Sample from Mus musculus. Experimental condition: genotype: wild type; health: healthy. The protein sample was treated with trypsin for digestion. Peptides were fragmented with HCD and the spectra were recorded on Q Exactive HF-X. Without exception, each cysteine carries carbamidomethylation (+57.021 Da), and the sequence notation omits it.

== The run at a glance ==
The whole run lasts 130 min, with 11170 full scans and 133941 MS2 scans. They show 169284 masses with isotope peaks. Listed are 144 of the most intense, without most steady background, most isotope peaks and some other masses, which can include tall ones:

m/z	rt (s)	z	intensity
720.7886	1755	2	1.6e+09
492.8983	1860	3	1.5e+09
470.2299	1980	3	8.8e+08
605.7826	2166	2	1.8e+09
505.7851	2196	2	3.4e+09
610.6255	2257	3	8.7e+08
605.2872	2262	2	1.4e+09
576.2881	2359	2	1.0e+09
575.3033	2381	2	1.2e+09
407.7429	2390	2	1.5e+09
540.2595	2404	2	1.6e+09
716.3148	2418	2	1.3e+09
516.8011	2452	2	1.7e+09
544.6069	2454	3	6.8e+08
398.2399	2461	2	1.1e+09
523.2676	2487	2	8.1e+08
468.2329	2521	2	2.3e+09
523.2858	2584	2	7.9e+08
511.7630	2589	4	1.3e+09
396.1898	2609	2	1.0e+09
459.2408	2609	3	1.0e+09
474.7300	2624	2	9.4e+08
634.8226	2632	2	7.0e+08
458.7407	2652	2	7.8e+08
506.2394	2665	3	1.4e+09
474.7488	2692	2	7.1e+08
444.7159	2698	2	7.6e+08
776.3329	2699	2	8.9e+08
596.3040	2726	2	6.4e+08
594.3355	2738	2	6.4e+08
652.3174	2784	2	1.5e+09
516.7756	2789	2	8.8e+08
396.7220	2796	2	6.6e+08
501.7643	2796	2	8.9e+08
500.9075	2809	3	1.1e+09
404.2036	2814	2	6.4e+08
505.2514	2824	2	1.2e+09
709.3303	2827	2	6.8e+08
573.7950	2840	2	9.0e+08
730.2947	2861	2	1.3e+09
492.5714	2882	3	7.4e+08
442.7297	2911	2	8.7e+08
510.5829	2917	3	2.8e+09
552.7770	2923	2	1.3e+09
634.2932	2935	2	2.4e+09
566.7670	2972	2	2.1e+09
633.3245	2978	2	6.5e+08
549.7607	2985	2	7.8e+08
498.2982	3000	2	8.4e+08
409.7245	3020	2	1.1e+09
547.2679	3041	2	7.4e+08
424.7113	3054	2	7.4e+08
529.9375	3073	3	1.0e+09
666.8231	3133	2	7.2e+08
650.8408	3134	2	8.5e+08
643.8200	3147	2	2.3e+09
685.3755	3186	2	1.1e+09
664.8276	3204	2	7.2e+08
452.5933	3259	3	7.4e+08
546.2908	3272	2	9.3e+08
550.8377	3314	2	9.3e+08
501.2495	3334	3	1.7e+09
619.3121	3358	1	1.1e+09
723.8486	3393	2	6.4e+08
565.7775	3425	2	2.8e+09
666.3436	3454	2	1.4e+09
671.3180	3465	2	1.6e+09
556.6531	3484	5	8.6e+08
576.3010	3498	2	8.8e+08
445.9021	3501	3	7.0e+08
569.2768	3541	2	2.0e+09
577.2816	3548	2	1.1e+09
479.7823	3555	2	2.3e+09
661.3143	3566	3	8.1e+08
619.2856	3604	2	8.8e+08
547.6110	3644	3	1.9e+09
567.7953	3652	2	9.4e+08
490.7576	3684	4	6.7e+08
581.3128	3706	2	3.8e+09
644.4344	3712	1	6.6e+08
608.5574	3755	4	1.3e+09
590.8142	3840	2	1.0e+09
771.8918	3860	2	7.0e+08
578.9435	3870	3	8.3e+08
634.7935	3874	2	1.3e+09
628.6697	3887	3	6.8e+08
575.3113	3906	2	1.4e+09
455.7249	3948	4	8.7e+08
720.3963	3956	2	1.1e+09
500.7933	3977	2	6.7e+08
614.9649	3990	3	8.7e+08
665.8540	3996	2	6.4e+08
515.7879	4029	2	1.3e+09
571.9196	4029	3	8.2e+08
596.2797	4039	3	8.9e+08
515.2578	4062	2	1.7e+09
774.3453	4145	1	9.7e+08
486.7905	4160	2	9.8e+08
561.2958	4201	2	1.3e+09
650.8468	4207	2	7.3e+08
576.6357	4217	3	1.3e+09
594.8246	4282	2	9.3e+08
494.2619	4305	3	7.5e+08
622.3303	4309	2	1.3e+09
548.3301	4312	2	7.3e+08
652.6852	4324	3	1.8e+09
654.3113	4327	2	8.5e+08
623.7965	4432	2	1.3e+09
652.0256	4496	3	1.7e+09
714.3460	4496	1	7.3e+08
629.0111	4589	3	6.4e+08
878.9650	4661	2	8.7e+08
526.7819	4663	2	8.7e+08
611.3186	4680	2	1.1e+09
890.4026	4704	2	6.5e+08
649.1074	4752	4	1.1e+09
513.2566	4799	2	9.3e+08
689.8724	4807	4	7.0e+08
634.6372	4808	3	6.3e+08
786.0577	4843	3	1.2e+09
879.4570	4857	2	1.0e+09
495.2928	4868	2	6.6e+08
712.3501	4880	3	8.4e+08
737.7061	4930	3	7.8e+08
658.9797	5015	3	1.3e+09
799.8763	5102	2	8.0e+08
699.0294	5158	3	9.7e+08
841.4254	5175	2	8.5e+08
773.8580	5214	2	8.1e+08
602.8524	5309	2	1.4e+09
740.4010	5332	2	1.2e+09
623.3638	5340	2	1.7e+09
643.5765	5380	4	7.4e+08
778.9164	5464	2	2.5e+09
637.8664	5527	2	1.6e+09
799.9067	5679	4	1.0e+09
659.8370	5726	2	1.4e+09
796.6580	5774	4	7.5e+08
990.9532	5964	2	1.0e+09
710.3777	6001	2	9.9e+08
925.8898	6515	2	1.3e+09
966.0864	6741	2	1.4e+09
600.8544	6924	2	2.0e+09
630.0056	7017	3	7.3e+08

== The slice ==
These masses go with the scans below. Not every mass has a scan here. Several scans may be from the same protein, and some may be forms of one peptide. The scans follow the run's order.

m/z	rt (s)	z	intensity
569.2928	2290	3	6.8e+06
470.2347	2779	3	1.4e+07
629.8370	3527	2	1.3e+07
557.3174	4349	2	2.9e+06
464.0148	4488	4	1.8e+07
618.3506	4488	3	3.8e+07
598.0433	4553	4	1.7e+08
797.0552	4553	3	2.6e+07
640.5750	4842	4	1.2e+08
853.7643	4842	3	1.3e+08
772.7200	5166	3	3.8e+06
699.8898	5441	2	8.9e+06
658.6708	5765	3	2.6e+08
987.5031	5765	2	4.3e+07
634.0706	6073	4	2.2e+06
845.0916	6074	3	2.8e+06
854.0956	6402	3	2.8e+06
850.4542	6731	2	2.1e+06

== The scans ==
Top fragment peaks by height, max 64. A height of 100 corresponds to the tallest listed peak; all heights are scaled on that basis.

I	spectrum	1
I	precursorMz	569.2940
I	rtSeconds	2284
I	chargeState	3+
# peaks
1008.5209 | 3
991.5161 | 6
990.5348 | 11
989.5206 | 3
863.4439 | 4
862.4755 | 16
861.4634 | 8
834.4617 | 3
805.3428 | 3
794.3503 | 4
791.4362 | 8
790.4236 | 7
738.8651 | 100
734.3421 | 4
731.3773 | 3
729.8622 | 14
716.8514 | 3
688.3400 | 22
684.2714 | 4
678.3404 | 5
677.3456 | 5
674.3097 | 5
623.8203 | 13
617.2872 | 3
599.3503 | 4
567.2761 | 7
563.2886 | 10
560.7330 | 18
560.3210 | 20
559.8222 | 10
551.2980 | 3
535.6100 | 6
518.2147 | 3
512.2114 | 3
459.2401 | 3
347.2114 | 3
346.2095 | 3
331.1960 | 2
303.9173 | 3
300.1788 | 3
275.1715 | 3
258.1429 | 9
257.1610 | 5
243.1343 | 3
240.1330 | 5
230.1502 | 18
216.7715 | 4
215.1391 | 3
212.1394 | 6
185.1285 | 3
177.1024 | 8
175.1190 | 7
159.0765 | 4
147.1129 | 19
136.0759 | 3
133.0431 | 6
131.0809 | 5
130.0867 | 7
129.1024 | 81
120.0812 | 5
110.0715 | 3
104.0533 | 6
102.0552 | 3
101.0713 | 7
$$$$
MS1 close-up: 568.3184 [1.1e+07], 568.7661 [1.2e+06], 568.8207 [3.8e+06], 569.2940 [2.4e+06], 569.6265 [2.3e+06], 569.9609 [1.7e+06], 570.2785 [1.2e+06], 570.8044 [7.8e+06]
Matched peaks: 738.8651 [y12^2] | 688.3400 [y11^2] | 230.1502 [b2] | 729.8622 [y12-H2O^2] | 623.8203 [y10^2] | 563.2886 [parent-H2O^3] | 567.2761 [y9^2] | 175.1190 [y1] | 104.0533 [imm(M)] | 212.1394 [b2-H2O] | 535.6100 [y13^3] | 102.0552 [imm(E)] | 459.2401 [y7^2] | 331.1960 [b3]
Putative IDs: {"TKTEISEMNRNINR": "90%"}

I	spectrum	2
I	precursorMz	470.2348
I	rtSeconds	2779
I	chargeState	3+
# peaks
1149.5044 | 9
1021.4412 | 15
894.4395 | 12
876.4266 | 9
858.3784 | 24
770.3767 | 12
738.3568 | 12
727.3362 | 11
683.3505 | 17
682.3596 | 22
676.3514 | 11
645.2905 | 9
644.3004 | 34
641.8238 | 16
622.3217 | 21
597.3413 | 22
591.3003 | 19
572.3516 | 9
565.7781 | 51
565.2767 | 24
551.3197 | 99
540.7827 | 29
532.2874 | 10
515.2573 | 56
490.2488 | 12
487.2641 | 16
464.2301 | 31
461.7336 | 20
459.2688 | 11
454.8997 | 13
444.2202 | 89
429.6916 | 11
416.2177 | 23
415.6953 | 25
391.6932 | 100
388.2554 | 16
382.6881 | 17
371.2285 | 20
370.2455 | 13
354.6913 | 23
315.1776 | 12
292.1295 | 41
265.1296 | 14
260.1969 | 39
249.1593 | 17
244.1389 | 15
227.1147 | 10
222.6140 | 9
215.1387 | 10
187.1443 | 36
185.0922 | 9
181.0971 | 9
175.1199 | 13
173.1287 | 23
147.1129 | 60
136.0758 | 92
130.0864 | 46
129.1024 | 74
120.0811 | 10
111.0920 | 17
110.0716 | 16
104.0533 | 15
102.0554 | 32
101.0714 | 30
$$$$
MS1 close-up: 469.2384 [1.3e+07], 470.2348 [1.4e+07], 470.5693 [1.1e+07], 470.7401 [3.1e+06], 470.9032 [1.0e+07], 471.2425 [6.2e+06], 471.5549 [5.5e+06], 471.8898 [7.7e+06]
Matched peaks: 551.3197 [y4] | 136.0758 [imm(Y)] | 444.2202 [b4] | 129.1024 [y1-H2O] | 147.1129 [y1] | 515.2573 [b5] | 130.0864 [y1-NH3] | 292.1295 [int. YQ] | 260.1969 [y2] | 644.3004 [b6] | 102.0554 [imm(E)] | 464.2301 [parent-H2O^3] | 101.0714 [imm(Q)] | 858.3784 [b8] | 682.3596 [y5] | 371.2285 [y3-NH3] | 388.2554 [y3] | 487.2641 [a5] | 244.1389 [b2] | 104.0533 [imm(M)] | 1021.4412 [b9] | 370.2455 [y3-H2O] | 315.1776 [b3] | 894.4395 [y7] | 727.3362 [b7] | 429.6916 [b8^2] | 227.1147 [b2-NH3] | 222.6140 [b4^2] | 1149.5044 [b10] | 876.4266 [y7-H2O]
Putative IDs: {"SRAEAET(-h2o)MYQIK": "90%"}

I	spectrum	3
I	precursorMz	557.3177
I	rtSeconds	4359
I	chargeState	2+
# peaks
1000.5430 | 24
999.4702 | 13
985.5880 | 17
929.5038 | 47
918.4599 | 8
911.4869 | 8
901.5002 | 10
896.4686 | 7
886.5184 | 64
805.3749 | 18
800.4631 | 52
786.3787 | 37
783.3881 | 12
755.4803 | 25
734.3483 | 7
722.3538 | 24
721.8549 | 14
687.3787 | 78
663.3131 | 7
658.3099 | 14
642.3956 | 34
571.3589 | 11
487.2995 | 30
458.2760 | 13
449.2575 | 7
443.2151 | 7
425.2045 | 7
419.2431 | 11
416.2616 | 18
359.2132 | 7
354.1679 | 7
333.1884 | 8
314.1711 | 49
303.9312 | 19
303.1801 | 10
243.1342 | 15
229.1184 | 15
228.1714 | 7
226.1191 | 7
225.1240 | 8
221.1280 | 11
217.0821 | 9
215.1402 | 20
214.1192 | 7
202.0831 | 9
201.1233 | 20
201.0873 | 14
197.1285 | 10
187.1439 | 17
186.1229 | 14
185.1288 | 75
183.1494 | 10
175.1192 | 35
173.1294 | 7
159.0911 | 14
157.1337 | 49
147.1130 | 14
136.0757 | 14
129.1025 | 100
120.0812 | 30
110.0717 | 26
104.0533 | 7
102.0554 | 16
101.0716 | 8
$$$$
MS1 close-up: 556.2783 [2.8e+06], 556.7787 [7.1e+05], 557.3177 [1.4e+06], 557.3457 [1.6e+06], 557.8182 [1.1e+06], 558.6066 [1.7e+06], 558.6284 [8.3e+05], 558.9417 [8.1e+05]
Matched peaks: 687.3787 [y6] | 185.1288 [b2] | 800.4631 [y7] | 157.1337 [a2] | 314.1711 [b3] | 929.5038 [y8] | 175.1192 [y1] | 487.2995 [y4] | 1000.5430 [y9] | 416.2616 [y3] | 102.0554 [imm(E)] | 303.1801 [y2] | 911.4869 [y8-H2O] | 101.0716 [imm(Q)] | 443.2151 [int. AELE]
Putative IDs: {"LAELEAALQR": "99%"}

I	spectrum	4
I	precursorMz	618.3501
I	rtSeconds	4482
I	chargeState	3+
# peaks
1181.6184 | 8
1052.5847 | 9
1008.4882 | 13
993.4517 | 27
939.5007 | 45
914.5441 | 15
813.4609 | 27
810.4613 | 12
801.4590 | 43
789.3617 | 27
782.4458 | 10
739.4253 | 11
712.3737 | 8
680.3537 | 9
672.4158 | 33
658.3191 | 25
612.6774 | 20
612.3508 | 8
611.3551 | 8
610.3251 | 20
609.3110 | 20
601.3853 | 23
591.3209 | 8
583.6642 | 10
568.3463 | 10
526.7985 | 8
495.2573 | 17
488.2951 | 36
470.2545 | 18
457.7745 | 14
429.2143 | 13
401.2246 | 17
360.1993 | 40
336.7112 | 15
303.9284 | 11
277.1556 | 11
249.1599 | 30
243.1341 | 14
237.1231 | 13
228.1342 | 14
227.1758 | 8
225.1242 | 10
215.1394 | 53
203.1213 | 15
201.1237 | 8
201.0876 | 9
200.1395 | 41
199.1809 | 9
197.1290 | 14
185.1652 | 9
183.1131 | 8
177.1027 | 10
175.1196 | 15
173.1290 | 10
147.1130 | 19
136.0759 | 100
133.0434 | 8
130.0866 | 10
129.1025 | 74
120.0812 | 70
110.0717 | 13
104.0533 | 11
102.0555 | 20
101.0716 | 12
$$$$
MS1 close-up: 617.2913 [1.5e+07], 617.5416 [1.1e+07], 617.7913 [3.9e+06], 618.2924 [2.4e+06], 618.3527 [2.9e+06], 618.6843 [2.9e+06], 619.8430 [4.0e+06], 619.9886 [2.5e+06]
Matched peaks: 939.5007 [b8] | 801.4590 [y7] | 200.1395 [a2] | 360.1993 [y3] | 488.2951 [y4] | 672.4158 [y6] | 813.4609 [y14^2] | 601.3853 [y5] | 102.0555 [imm(E)] | 612.6774 [parent-NH3^3] | 470.2545 [b8^2] | 914.5441 [y8] | 336.7112 [y6^2] | 175.1196 [y1] | 228.1342 [b2] | 457.7745 [y8^2] | 101.0716 [imm(Q)] | 810.4613 [b7] | 739.4253 [b6] | 1052.5847 [b9] | 526.7985 [b9^2] | 1181.6184 [b10] | 612.3508 [parent-H2O^3] | 591.3209 [b10^2]
Putative IDs: {"NINRLQAEIEALKGQR": "99%"}

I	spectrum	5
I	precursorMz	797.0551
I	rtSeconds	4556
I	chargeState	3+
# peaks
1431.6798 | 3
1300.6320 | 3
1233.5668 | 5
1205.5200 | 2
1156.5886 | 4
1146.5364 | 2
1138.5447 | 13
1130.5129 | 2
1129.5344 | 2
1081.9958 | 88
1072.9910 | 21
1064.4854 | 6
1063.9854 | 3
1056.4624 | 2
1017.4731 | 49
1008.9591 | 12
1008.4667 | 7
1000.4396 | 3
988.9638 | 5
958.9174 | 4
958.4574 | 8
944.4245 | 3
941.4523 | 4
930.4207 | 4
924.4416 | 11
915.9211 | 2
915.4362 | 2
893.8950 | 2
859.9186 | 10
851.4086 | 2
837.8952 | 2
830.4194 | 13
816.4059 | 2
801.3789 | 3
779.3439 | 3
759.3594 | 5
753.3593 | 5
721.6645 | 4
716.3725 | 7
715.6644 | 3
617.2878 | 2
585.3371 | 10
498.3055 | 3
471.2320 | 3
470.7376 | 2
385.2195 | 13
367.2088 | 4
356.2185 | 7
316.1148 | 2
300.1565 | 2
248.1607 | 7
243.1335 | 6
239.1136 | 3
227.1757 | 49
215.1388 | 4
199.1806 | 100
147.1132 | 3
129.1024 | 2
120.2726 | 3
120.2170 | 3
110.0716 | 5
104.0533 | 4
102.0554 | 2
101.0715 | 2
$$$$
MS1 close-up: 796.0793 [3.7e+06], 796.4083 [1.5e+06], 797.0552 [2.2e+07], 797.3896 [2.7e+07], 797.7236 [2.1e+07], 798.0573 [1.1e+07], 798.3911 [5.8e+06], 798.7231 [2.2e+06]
Matched peaks: 199.1806 [a2] | 1081.9958 [y19^2] | 1017.4731 [y18^2] | 227.1757 [b2] | 1072.9910 [y19-H2O^2] | 385.2195 [y3] | 830.4194 [y7] | 1138.5447 [y20^2] | 1008.9591 [y18-NH3^2] | 924.4416 [y16^2] | 859.9186 [y15^2] | 585.3371 [y5] | 248.1607 [y2] | 716.3725 [y6] | 1008.4667 [y18-H2O^2] | 356.2185 [b3] | 243.1335 [int. LE] | 988.9638 [y17^2] | 1233.5668 [y11] | 110.0716 [imm(H)] | 759.3594 [y20^3] | 104.0533 [imm(M)] | 721.6645 [y19^3] | 941.4523 [y8-NH3] | 1156.5886 [b10] | 367.2088 [y3-H2O] | 215.1388 [int. LE-CO] | 471.2320 [y8-NH3^2] | 1300.6320 [b12] | 147.1132 [y1] | 498.3055 [y4] | 1431.6798 [b13] | 239.1136 [int. HT] | 1146.5364 [y10] | 617.2878 [y11^2] | 102.0554 [imm(E)] | 101.0715 [imm(Q)] | 915.9211 [y16-NH3^2] | 915.4362 [y16-H2O^2] | 470.7376 [y8-H2O^2] | 816.4059 [y14^2] | 129.1024 [y1-H2O] | 851.4086 [y15-NH3^2] | 300.1565 [int. LEG] | 316.1148 [int. EGE]
Putative IDs: {"LLEGEESRLESGMQNMSIHTK": "99%"}

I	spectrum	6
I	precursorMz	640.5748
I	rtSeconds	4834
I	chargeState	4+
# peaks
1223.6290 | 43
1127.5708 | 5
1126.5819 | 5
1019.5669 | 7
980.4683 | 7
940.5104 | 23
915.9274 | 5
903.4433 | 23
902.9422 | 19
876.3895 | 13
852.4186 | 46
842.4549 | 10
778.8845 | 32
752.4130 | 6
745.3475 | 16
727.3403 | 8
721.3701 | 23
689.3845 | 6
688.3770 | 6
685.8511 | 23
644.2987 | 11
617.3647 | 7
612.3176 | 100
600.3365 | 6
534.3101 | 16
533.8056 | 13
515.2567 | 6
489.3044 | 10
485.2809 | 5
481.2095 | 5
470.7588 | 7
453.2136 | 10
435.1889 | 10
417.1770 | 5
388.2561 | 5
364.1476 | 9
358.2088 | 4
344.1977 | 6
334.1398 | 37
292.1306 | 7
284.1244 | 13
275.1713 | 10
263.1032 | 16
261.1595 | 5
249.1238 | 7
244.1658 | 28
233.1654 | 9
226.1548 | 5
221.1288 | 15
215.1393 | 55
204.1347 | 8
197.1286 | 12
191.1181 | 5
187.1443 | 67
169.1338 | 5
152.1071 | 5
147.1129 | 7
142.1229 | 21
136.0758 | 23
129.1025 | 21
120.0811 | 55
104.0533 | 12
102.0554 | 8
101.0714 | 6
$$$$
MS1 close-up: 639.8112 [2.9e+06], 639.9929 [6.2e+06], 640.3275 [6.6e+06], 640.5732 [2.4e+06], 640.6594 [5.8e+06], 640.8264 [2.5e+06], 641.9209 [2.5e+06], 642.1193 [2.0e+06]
Compared with scan 2, the neutral mass is about 1150.59 Da heavier. Recurring here: scan 2's b5, b6 and y1.
Matched peaks: 136.0758 [imm(Y)] | 129.1025 [y1-H2O] | 745.3475 [b7] | 876.3895 [b8] | 104.0533 [imm(M)] | 644.2987 [b6] | 275.1713 [y3] | 489.3044 [y5] | 842.4549 [y14^2] | 102.0554 [imm(E)] | 727.3403 [b7-H2O] | 204.1347 [y2] | 617.3647 [y6] | 147.1129 [y1] | 249.1238 [b5-H2O^2] | 752.4130 [y13-NH3^2] | 600.3365 [y6-NH3] | 101.0714 [imm(Q)] | 515.2567 [b5] | 688.3770 [y12-NH3^2] | 388.2561 [y4]
Putative IDs: {"SRAEAETMYQIKYEELQTLAGK": "90%"}
Likely interfering peptide: ITFDAFPGEPDKELNPK [z=3] - 215.1393 [b2] | 244.1658 [y2] | 358.2088 [y3] | 940.5104 [y8] | 1126.5819 [y10] | 1223.6290 [y11]

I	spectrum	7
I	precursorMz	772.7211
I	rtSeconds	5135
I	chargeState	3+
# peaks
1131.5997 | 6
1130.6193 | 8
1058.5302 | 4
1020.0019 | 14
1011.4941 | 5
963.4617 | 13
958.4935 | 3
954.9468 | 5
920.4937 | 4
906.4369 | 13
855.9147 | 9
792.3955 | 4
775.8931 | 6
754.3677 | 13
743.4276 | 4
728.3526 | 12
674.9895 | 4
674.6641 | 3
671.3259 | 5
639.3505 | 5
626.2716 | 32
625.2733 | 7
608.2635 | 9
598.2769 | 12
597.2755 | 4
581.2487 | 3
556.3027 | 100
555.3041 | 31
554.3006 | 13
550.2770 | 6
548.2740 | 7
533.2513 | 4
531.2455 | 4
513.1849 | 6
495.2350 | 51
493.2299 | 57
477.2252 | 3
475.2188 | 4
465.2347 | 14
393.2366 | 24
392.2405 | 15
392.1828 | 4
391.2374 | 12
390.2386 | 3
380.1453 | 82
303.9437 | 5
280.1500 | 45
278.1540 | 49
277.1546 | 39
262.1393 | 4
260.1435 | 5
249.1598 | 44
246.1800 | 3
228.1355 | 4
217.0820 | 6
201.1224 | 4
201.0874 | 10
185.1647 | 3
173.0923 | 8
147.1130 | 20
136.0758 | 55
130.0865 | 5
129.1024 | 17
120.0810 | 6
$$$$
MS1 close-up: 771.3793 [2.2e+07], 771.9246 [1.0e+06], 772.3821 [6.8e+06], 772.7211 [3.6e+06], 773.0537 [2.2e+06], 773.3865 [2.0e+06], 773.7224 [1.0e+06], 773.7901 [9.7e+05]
Matched peaks: 136.0758 [imm(Y)] | 280.1500 [y5-H2O^2] | 249.1598 [a2] | 277.1546 [b2] | 147.1130 [y1] | 129.1024 [y1-H2O] | 1020.0019 [y18^2] | 963.4617 [y17^2] | 906.4369 [y16^2] | 855.9147 [y15^2] | 1130.6193 [y10] | 120.0810 [imm(F)] | 775.8931 [y14^2] | 954.9468 [y17-NH3^2] | 639.3505 [y11^2] | 130.0865 [y1-NH3] | 1011.4941 [y18-NH3^2] | 792.3955 [y7] | 920.4937 [y8] | 246.1800 [y2] | 390.2386 [b3]
Putative IDs: {"YLLNTCGTDFPIKTNAEMVK as its M+1 isotope": "90%"}

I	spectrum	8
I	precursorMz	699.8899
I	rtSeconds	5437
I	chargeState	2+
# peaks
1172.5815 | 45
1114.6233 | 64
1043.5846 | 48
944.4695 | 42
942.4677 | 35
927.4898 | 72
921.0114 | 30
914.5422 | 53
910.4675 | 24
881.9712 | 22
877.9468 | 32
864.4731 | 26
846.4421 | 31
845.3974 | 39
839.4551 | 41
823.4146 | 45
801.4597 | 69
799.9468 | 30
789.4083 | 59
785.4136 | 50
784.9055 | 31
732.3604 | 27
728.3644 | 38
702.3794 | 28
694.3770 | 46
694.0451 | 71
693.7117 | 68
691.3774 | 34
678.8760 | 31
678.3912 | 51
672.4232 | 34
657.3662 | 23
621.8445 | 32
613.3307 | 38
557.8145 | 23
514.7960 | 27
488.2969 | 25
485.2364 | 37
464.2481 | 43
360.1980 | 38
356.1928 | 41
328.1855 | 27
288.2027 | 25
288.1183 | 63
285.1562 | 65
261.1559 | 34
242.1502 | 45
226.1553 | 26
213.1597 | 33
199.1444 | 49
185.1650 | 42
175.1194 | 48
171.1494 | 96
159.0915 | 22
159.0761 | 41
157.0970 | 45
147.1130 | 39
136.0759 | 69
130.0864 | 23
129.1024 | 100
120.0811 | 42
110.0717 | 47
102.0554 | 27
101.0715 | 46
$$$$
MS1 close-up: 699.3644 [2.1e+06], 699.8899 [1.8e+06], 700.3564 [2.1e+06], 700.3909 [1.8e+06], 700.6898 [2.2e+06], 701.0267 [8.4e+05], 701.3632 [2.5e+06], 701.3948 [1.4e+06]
Compared with scan 4, this peptide measures about 454.26 Da lighter. The peaks in common include that scan's y1, y3, y4, y7 and y8. Moved by the same mass: scan 4's b6 to 285.1562 (b2 here), b7 to 356.1928 (b3 here), b8 to 485.2364 (b4 here).
Matched peaks: 129.1024 [a1] | 801.4597 [y7] | 285.1562 [b2] | 1114.6233 [y10] | 914.5422 [y8] | 175.1194 [y1] | 1043.5846 [y9] | 101.0715 [imm(Q)] | 157.0970 [b1] | 356.1928 [b3] | 360.1980 [y3] | 613.3307 [y11-NH3^2] | 485.2364 [b4] | 691.3774 [parent-NH3^2] | 621.8445 [y11^2] | 102.0554 [imm(E)] | 488.2969 [y4] | 557.8145 [y10^2]
Putative IDs: {"(carb)-LQAEIEALKGQR": "90%"}

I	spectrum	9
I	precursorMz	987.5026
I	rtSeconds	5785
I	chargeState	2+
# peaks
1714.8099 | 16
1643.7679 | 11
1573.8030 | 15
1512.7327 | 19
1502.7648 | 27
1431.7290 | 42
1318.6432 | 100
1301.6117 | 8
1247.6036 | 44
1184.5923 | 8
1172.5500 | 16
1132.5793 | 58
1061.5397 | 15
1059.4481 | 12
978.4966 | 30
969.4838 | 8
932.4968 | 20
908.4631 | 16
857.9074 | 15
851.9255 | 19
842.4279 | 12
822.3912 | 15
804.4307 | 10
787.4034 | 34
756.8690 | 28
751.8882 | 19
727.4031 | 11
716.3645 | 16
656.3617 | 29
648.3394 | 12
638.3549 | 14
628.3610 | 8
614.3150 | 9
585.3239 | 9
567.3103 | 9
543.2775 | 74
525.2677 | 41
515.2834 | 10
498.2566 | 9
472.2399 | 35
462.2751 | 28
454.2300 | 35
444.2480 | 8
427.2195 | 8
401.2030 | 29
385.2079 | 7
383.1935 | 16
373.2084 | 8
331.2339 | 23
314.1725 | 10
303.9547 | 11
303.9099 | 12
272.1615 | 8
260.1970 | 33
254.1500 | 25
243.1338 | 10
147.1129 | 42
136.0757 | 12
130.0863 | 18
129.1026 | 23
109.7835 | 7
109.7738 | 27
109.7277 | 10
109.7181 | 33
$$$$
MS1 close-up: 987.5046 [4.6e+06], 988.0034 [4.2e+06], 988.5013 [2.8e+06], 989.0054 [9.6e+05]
Matched peaks: 1318.6432 [y12] | 543.2775 [b6] | 1132.5793 [y10] | 1247.6036 [y11] | 1431.7290 [y13] | 147.1129 [y1] | 525.2677 [b6-H2O] | 472.2399 [b5] | 454.2300 [b5-H2O] | 787.4034 [y15^2] | 260.1970 [y2] | 978.4966 [parent-H2O^2] | 401.2030 [b4] | 656.3617 [b7] | 756.8690 [b15^2] | 462.2751 [y4] | 1502.7648 [y14] | 254.1500 [b3-H2O] | 331.2339 [y3] | 129.1026 [y1-H2O] | 932.4968 [y8] | 751.8882 [y14^2] | 1512.7327 [b15] | 851.9255 [y16^2] | 130.0863 [y1-NH3] | 908.4631 [y17^2] | 383.1935 [b4-H2O] | 716.3645 [y13^2] | 1714.8099 [b17] | 1573.8030 [y15] | 1061.5397 [y9] | 857.9074 [b17^2] | 822.3912 [b16^2] | 638.3549 [b7-H2O] | 842.4279 [b9] | 648.3394 [y6] | 1643.7679 [b16] | 727.4031 [b8] | 243.1338 [int. LE] | 515.2834 [a6] | 314.1725 [int. LEA] | 1301.6117 [y12-NH3] | 444.2480 [a5] | 272.1615 [b3] | 373.2084 [a4] | 385.2079 [int. LEAA]
Putative IDs: {"ASLEAAIADAEQRGEMAIK": "99%"}

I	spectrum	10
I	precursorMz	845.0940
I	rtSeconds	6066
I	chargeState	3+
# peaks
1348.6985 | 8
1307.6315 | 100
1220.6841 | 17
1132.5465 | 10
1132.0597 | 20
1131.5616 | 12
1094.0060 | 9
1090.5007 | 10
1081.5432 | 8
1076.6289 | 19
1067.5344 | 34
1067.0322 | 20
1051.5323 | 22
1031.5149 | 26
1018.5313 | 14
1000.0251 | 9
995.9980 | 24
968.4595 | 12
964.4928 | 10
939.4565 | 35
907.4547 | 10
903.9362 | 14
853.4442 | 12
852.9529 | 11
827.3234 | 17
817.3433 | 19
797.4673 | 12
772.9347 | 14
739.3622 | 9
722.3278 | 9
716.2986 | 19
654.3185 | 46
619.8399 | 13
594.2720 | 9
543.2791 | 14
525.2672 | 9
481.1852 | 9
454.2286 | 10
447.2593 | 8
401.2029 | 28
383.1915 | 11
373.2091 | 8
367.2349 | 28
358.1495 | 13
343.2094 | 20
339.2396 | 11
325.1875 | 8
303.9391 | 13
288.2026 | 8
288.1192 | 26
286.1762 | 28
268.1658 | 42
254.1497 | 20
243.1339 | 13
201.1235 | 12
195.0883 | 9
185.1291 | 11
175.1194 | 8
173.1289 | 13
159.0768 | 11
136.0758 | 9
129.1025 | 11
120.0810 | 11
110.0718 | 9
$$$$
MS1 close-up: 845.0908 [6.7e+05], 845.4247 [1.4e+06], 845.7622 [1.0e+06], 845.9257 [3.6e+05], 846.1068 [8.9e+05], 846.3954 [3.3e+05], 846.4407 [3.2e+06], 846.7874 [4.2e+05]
Compared with scan 9, the neutral mass is about 559.27 Da heavier. The peaks in common include that scan's b4 and b6. Moved by the same mass, divided by the ion's charge: scan 9's y13^2 to 995.9980 (y18^2 here), y14^2 to 1031.5149 (y19^2 here), y15^2 to 1067.0322 (y20^2 here), y16^2 to 1131.5616 (y21^2 here).
Matched peaks: 939.4565 [y17^2] | 1067.5344 [y20^2 13C] | 401.2029 [b4] | 1031.5149 [y19^2] | 995.9980 [y18^2] | 1067.0322 [y20^2] | 254.1497 [b3-H2O] | 1132.0597 [y21^2 13C] | 903.9362 [y16^2] | 543.2791 [b6] | 1131.5616 [y21^2] | 159.0768 [b2] | 129.1025 [y1-H2O] | 383.1915 [b4-H2O] | 454.2286 [b5-H2O] | 907.4547 [y17-CH4SO^2] | 525.2672 [b6-H2O] | 447.2593 [y4] | 373.2091 [a4]
Putative IDs: {"ASLEAAIADAEQRGEM(ox)AIKDAQTK": "90%"}

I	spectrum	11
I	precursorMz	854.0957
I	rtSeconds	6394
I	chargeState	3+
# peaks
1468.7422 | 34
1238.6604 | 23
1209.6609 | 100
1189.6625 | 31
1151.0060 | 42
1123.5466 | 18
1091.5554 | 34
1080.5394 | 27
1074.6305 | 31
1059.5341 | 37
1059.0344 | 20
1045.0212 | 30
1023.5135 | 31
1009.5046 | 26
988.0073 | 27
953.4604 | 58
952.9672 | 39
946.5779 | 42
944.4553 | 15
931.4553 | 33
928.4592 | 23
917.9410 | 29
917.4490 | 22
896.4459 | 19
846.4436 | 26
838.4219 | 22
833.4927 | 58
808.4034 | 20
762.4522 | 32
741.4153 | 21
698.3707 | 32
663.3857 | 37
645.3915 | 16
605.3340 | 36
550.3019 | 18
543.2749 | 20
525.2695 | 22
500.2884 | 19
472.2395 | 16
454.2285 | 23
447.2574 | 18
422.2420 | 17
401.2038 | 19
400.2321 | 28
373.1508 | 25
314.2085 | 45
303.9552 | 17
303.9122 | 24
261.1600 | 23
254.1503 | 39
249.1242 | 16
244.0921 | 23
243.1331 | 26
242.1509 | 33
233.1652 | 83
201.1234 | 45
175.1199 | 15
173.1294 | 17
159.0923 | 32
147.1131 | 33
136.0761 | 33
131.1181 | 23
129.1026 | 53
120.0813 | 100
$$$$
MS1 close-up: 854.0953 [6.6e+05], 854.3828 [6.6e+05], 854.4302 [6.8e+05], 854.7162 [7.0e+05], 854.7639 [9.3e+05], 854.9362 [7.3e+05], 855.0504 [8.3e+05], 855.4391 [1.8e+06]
Matched peaks: nothing assigned
Putative IDs: no reliable match

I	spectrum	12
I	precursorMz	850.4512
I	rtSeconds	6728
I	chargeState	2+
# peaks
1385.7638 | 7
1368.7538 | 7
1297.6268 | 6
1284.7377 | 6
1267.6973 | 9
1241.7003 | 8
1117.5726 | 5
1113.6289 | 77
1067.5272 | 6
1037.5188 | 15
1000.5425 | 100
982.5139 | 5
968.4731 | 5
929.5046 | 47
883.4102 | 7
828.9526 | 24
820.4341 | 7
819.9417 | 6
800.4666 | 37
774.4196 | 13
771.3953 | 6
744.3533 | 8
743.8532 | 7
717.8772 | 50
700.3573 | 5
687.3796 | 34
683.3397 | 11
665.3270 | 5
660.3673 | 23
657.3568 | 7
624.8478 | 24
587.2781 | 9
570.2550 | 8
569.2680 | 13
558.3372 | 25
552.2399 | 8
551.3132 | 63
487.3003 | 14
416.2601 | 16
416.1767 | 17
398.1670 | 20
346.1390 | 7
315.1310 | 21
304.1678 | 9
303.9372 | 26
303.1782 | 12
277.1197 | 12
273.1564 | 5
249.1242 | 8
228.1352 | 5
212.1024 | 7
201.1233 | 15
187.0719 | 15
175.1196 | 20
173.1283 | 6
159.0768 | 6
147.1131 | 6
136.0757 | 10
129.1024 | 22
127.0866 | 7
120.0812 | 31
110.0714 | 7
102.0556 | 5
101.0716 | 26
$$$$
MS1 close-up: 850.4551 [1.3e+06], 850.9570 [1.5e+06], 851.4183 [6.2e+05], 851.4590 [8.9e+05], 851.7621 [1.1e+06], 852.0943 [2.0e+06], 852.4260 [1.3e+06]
Compared with scan 3, the neutral mass is about 586.27 Da heavier. Shared peaks include scan 3's y1, y2, y3, y4, y6, y7, y8 and y9. Moved by the same mass: that scan's b2 to 771.3953 (b7 here).
Matched peaks: 1000.5425 [y9] | 1113.6289 [y10] | 929.5046 [y8] | 800.4666 [y7] | 687.3796 [y6] | 101.0716 [imm(Q)] | 558.3372 [y5] | 315.1310 [b3] | 175.1196 [y1] | 398.1670 [b4-H2O] | 416.1767 [b4] | 416.2601 [y3] | 187.0719 [b2] | 487.3003 [y4] | 569.2680 [b5-H2O] | 303.1782 [y2] | 683.3397 [b6-NH3] | 1267.6973 [y11-NH3] | 587.2781 [b5] | 570.2550 [b5-NH3] | 1385.7638 [y12] | 883.4102 [b8-NH3] | 1368.7538 [y12-NH3] | 159.0768 [a2] | 771.3953 [b7] | 1284.7377 [y11] | 102.0556 [imm(E)] | 700.3573 [b6] | 273.1564 [int. TK(carb)]
Putative IDs: {"DAQTK(carb)LAELEAALQR": "90%"}

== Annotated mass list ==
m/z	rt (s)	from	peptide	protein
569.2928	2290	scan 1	TKTEISEMNRNINR	Krt8 (or a close relative)
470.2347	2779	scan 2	SRAEAET(-h2o)MYQIK	Krt8 (or a close relative)
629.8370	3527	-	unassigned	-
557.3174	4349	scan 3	LAELEAALQR	Krt8 (or a close relative)
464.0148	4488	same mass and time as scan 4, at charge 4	NINRLQAEIEALKGQR	Krt8 (or a close relative)
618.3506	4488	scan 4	NINRLQAEIEALKGQR	Krt8 (or a close relative)
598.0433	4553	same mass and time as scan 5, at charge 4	LLEGEESRLESGMQNMSIHTK	Krt8 (or a close relative)
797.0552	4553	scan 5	LLEGEESRLESGMQNMSIHTK	Krt8 (or a close relative)
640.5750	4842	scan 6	SRAEAETMYQIKYEELQTLAGK	Krt8 (or a close relative)
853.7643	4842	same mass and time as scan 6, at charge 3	SRAEAETMYQIKYEELQTLAGK	Krt8 (or a close relative)
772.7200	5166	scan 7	YLLNTCGTDFPIKTNAEMVK as its M+1 isotope	-
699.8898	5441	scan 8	(carb)-LQAEIEALKGQR	Krt8 (or a close relative)
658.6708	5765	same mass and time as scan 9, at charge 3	ASLEAAIADAEQRGEMAIK	Krt8 (or a close relative)
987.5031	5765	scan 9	ASLEAAIADAEQRGEMAIK	Krt8 (or a close relative)
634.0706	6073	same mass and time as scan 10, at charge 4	ASLEAAIADAEQRGEM(ox)AIKDAQTK	Krt8 (or a close relative)
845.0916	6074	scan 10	ASLEAAIADAEQRGEM(ox)AIKDAQTK	Krt8 (or a close relative)
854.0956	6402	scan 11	unassigned	-
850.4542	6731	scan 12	DAQTK(carb)LAELEAALQR	Krt8 (or a close relative)

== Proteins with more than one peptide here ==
- Scans 1, 2, 3, 4, 5, 6, 8, 9, 10 and 12: 10 peptides of Keratin, type II cytoskeletal 8 (Krt8, P11679). These scans cover residues 280-301, 309-368 and 400-420 of its 490 residues.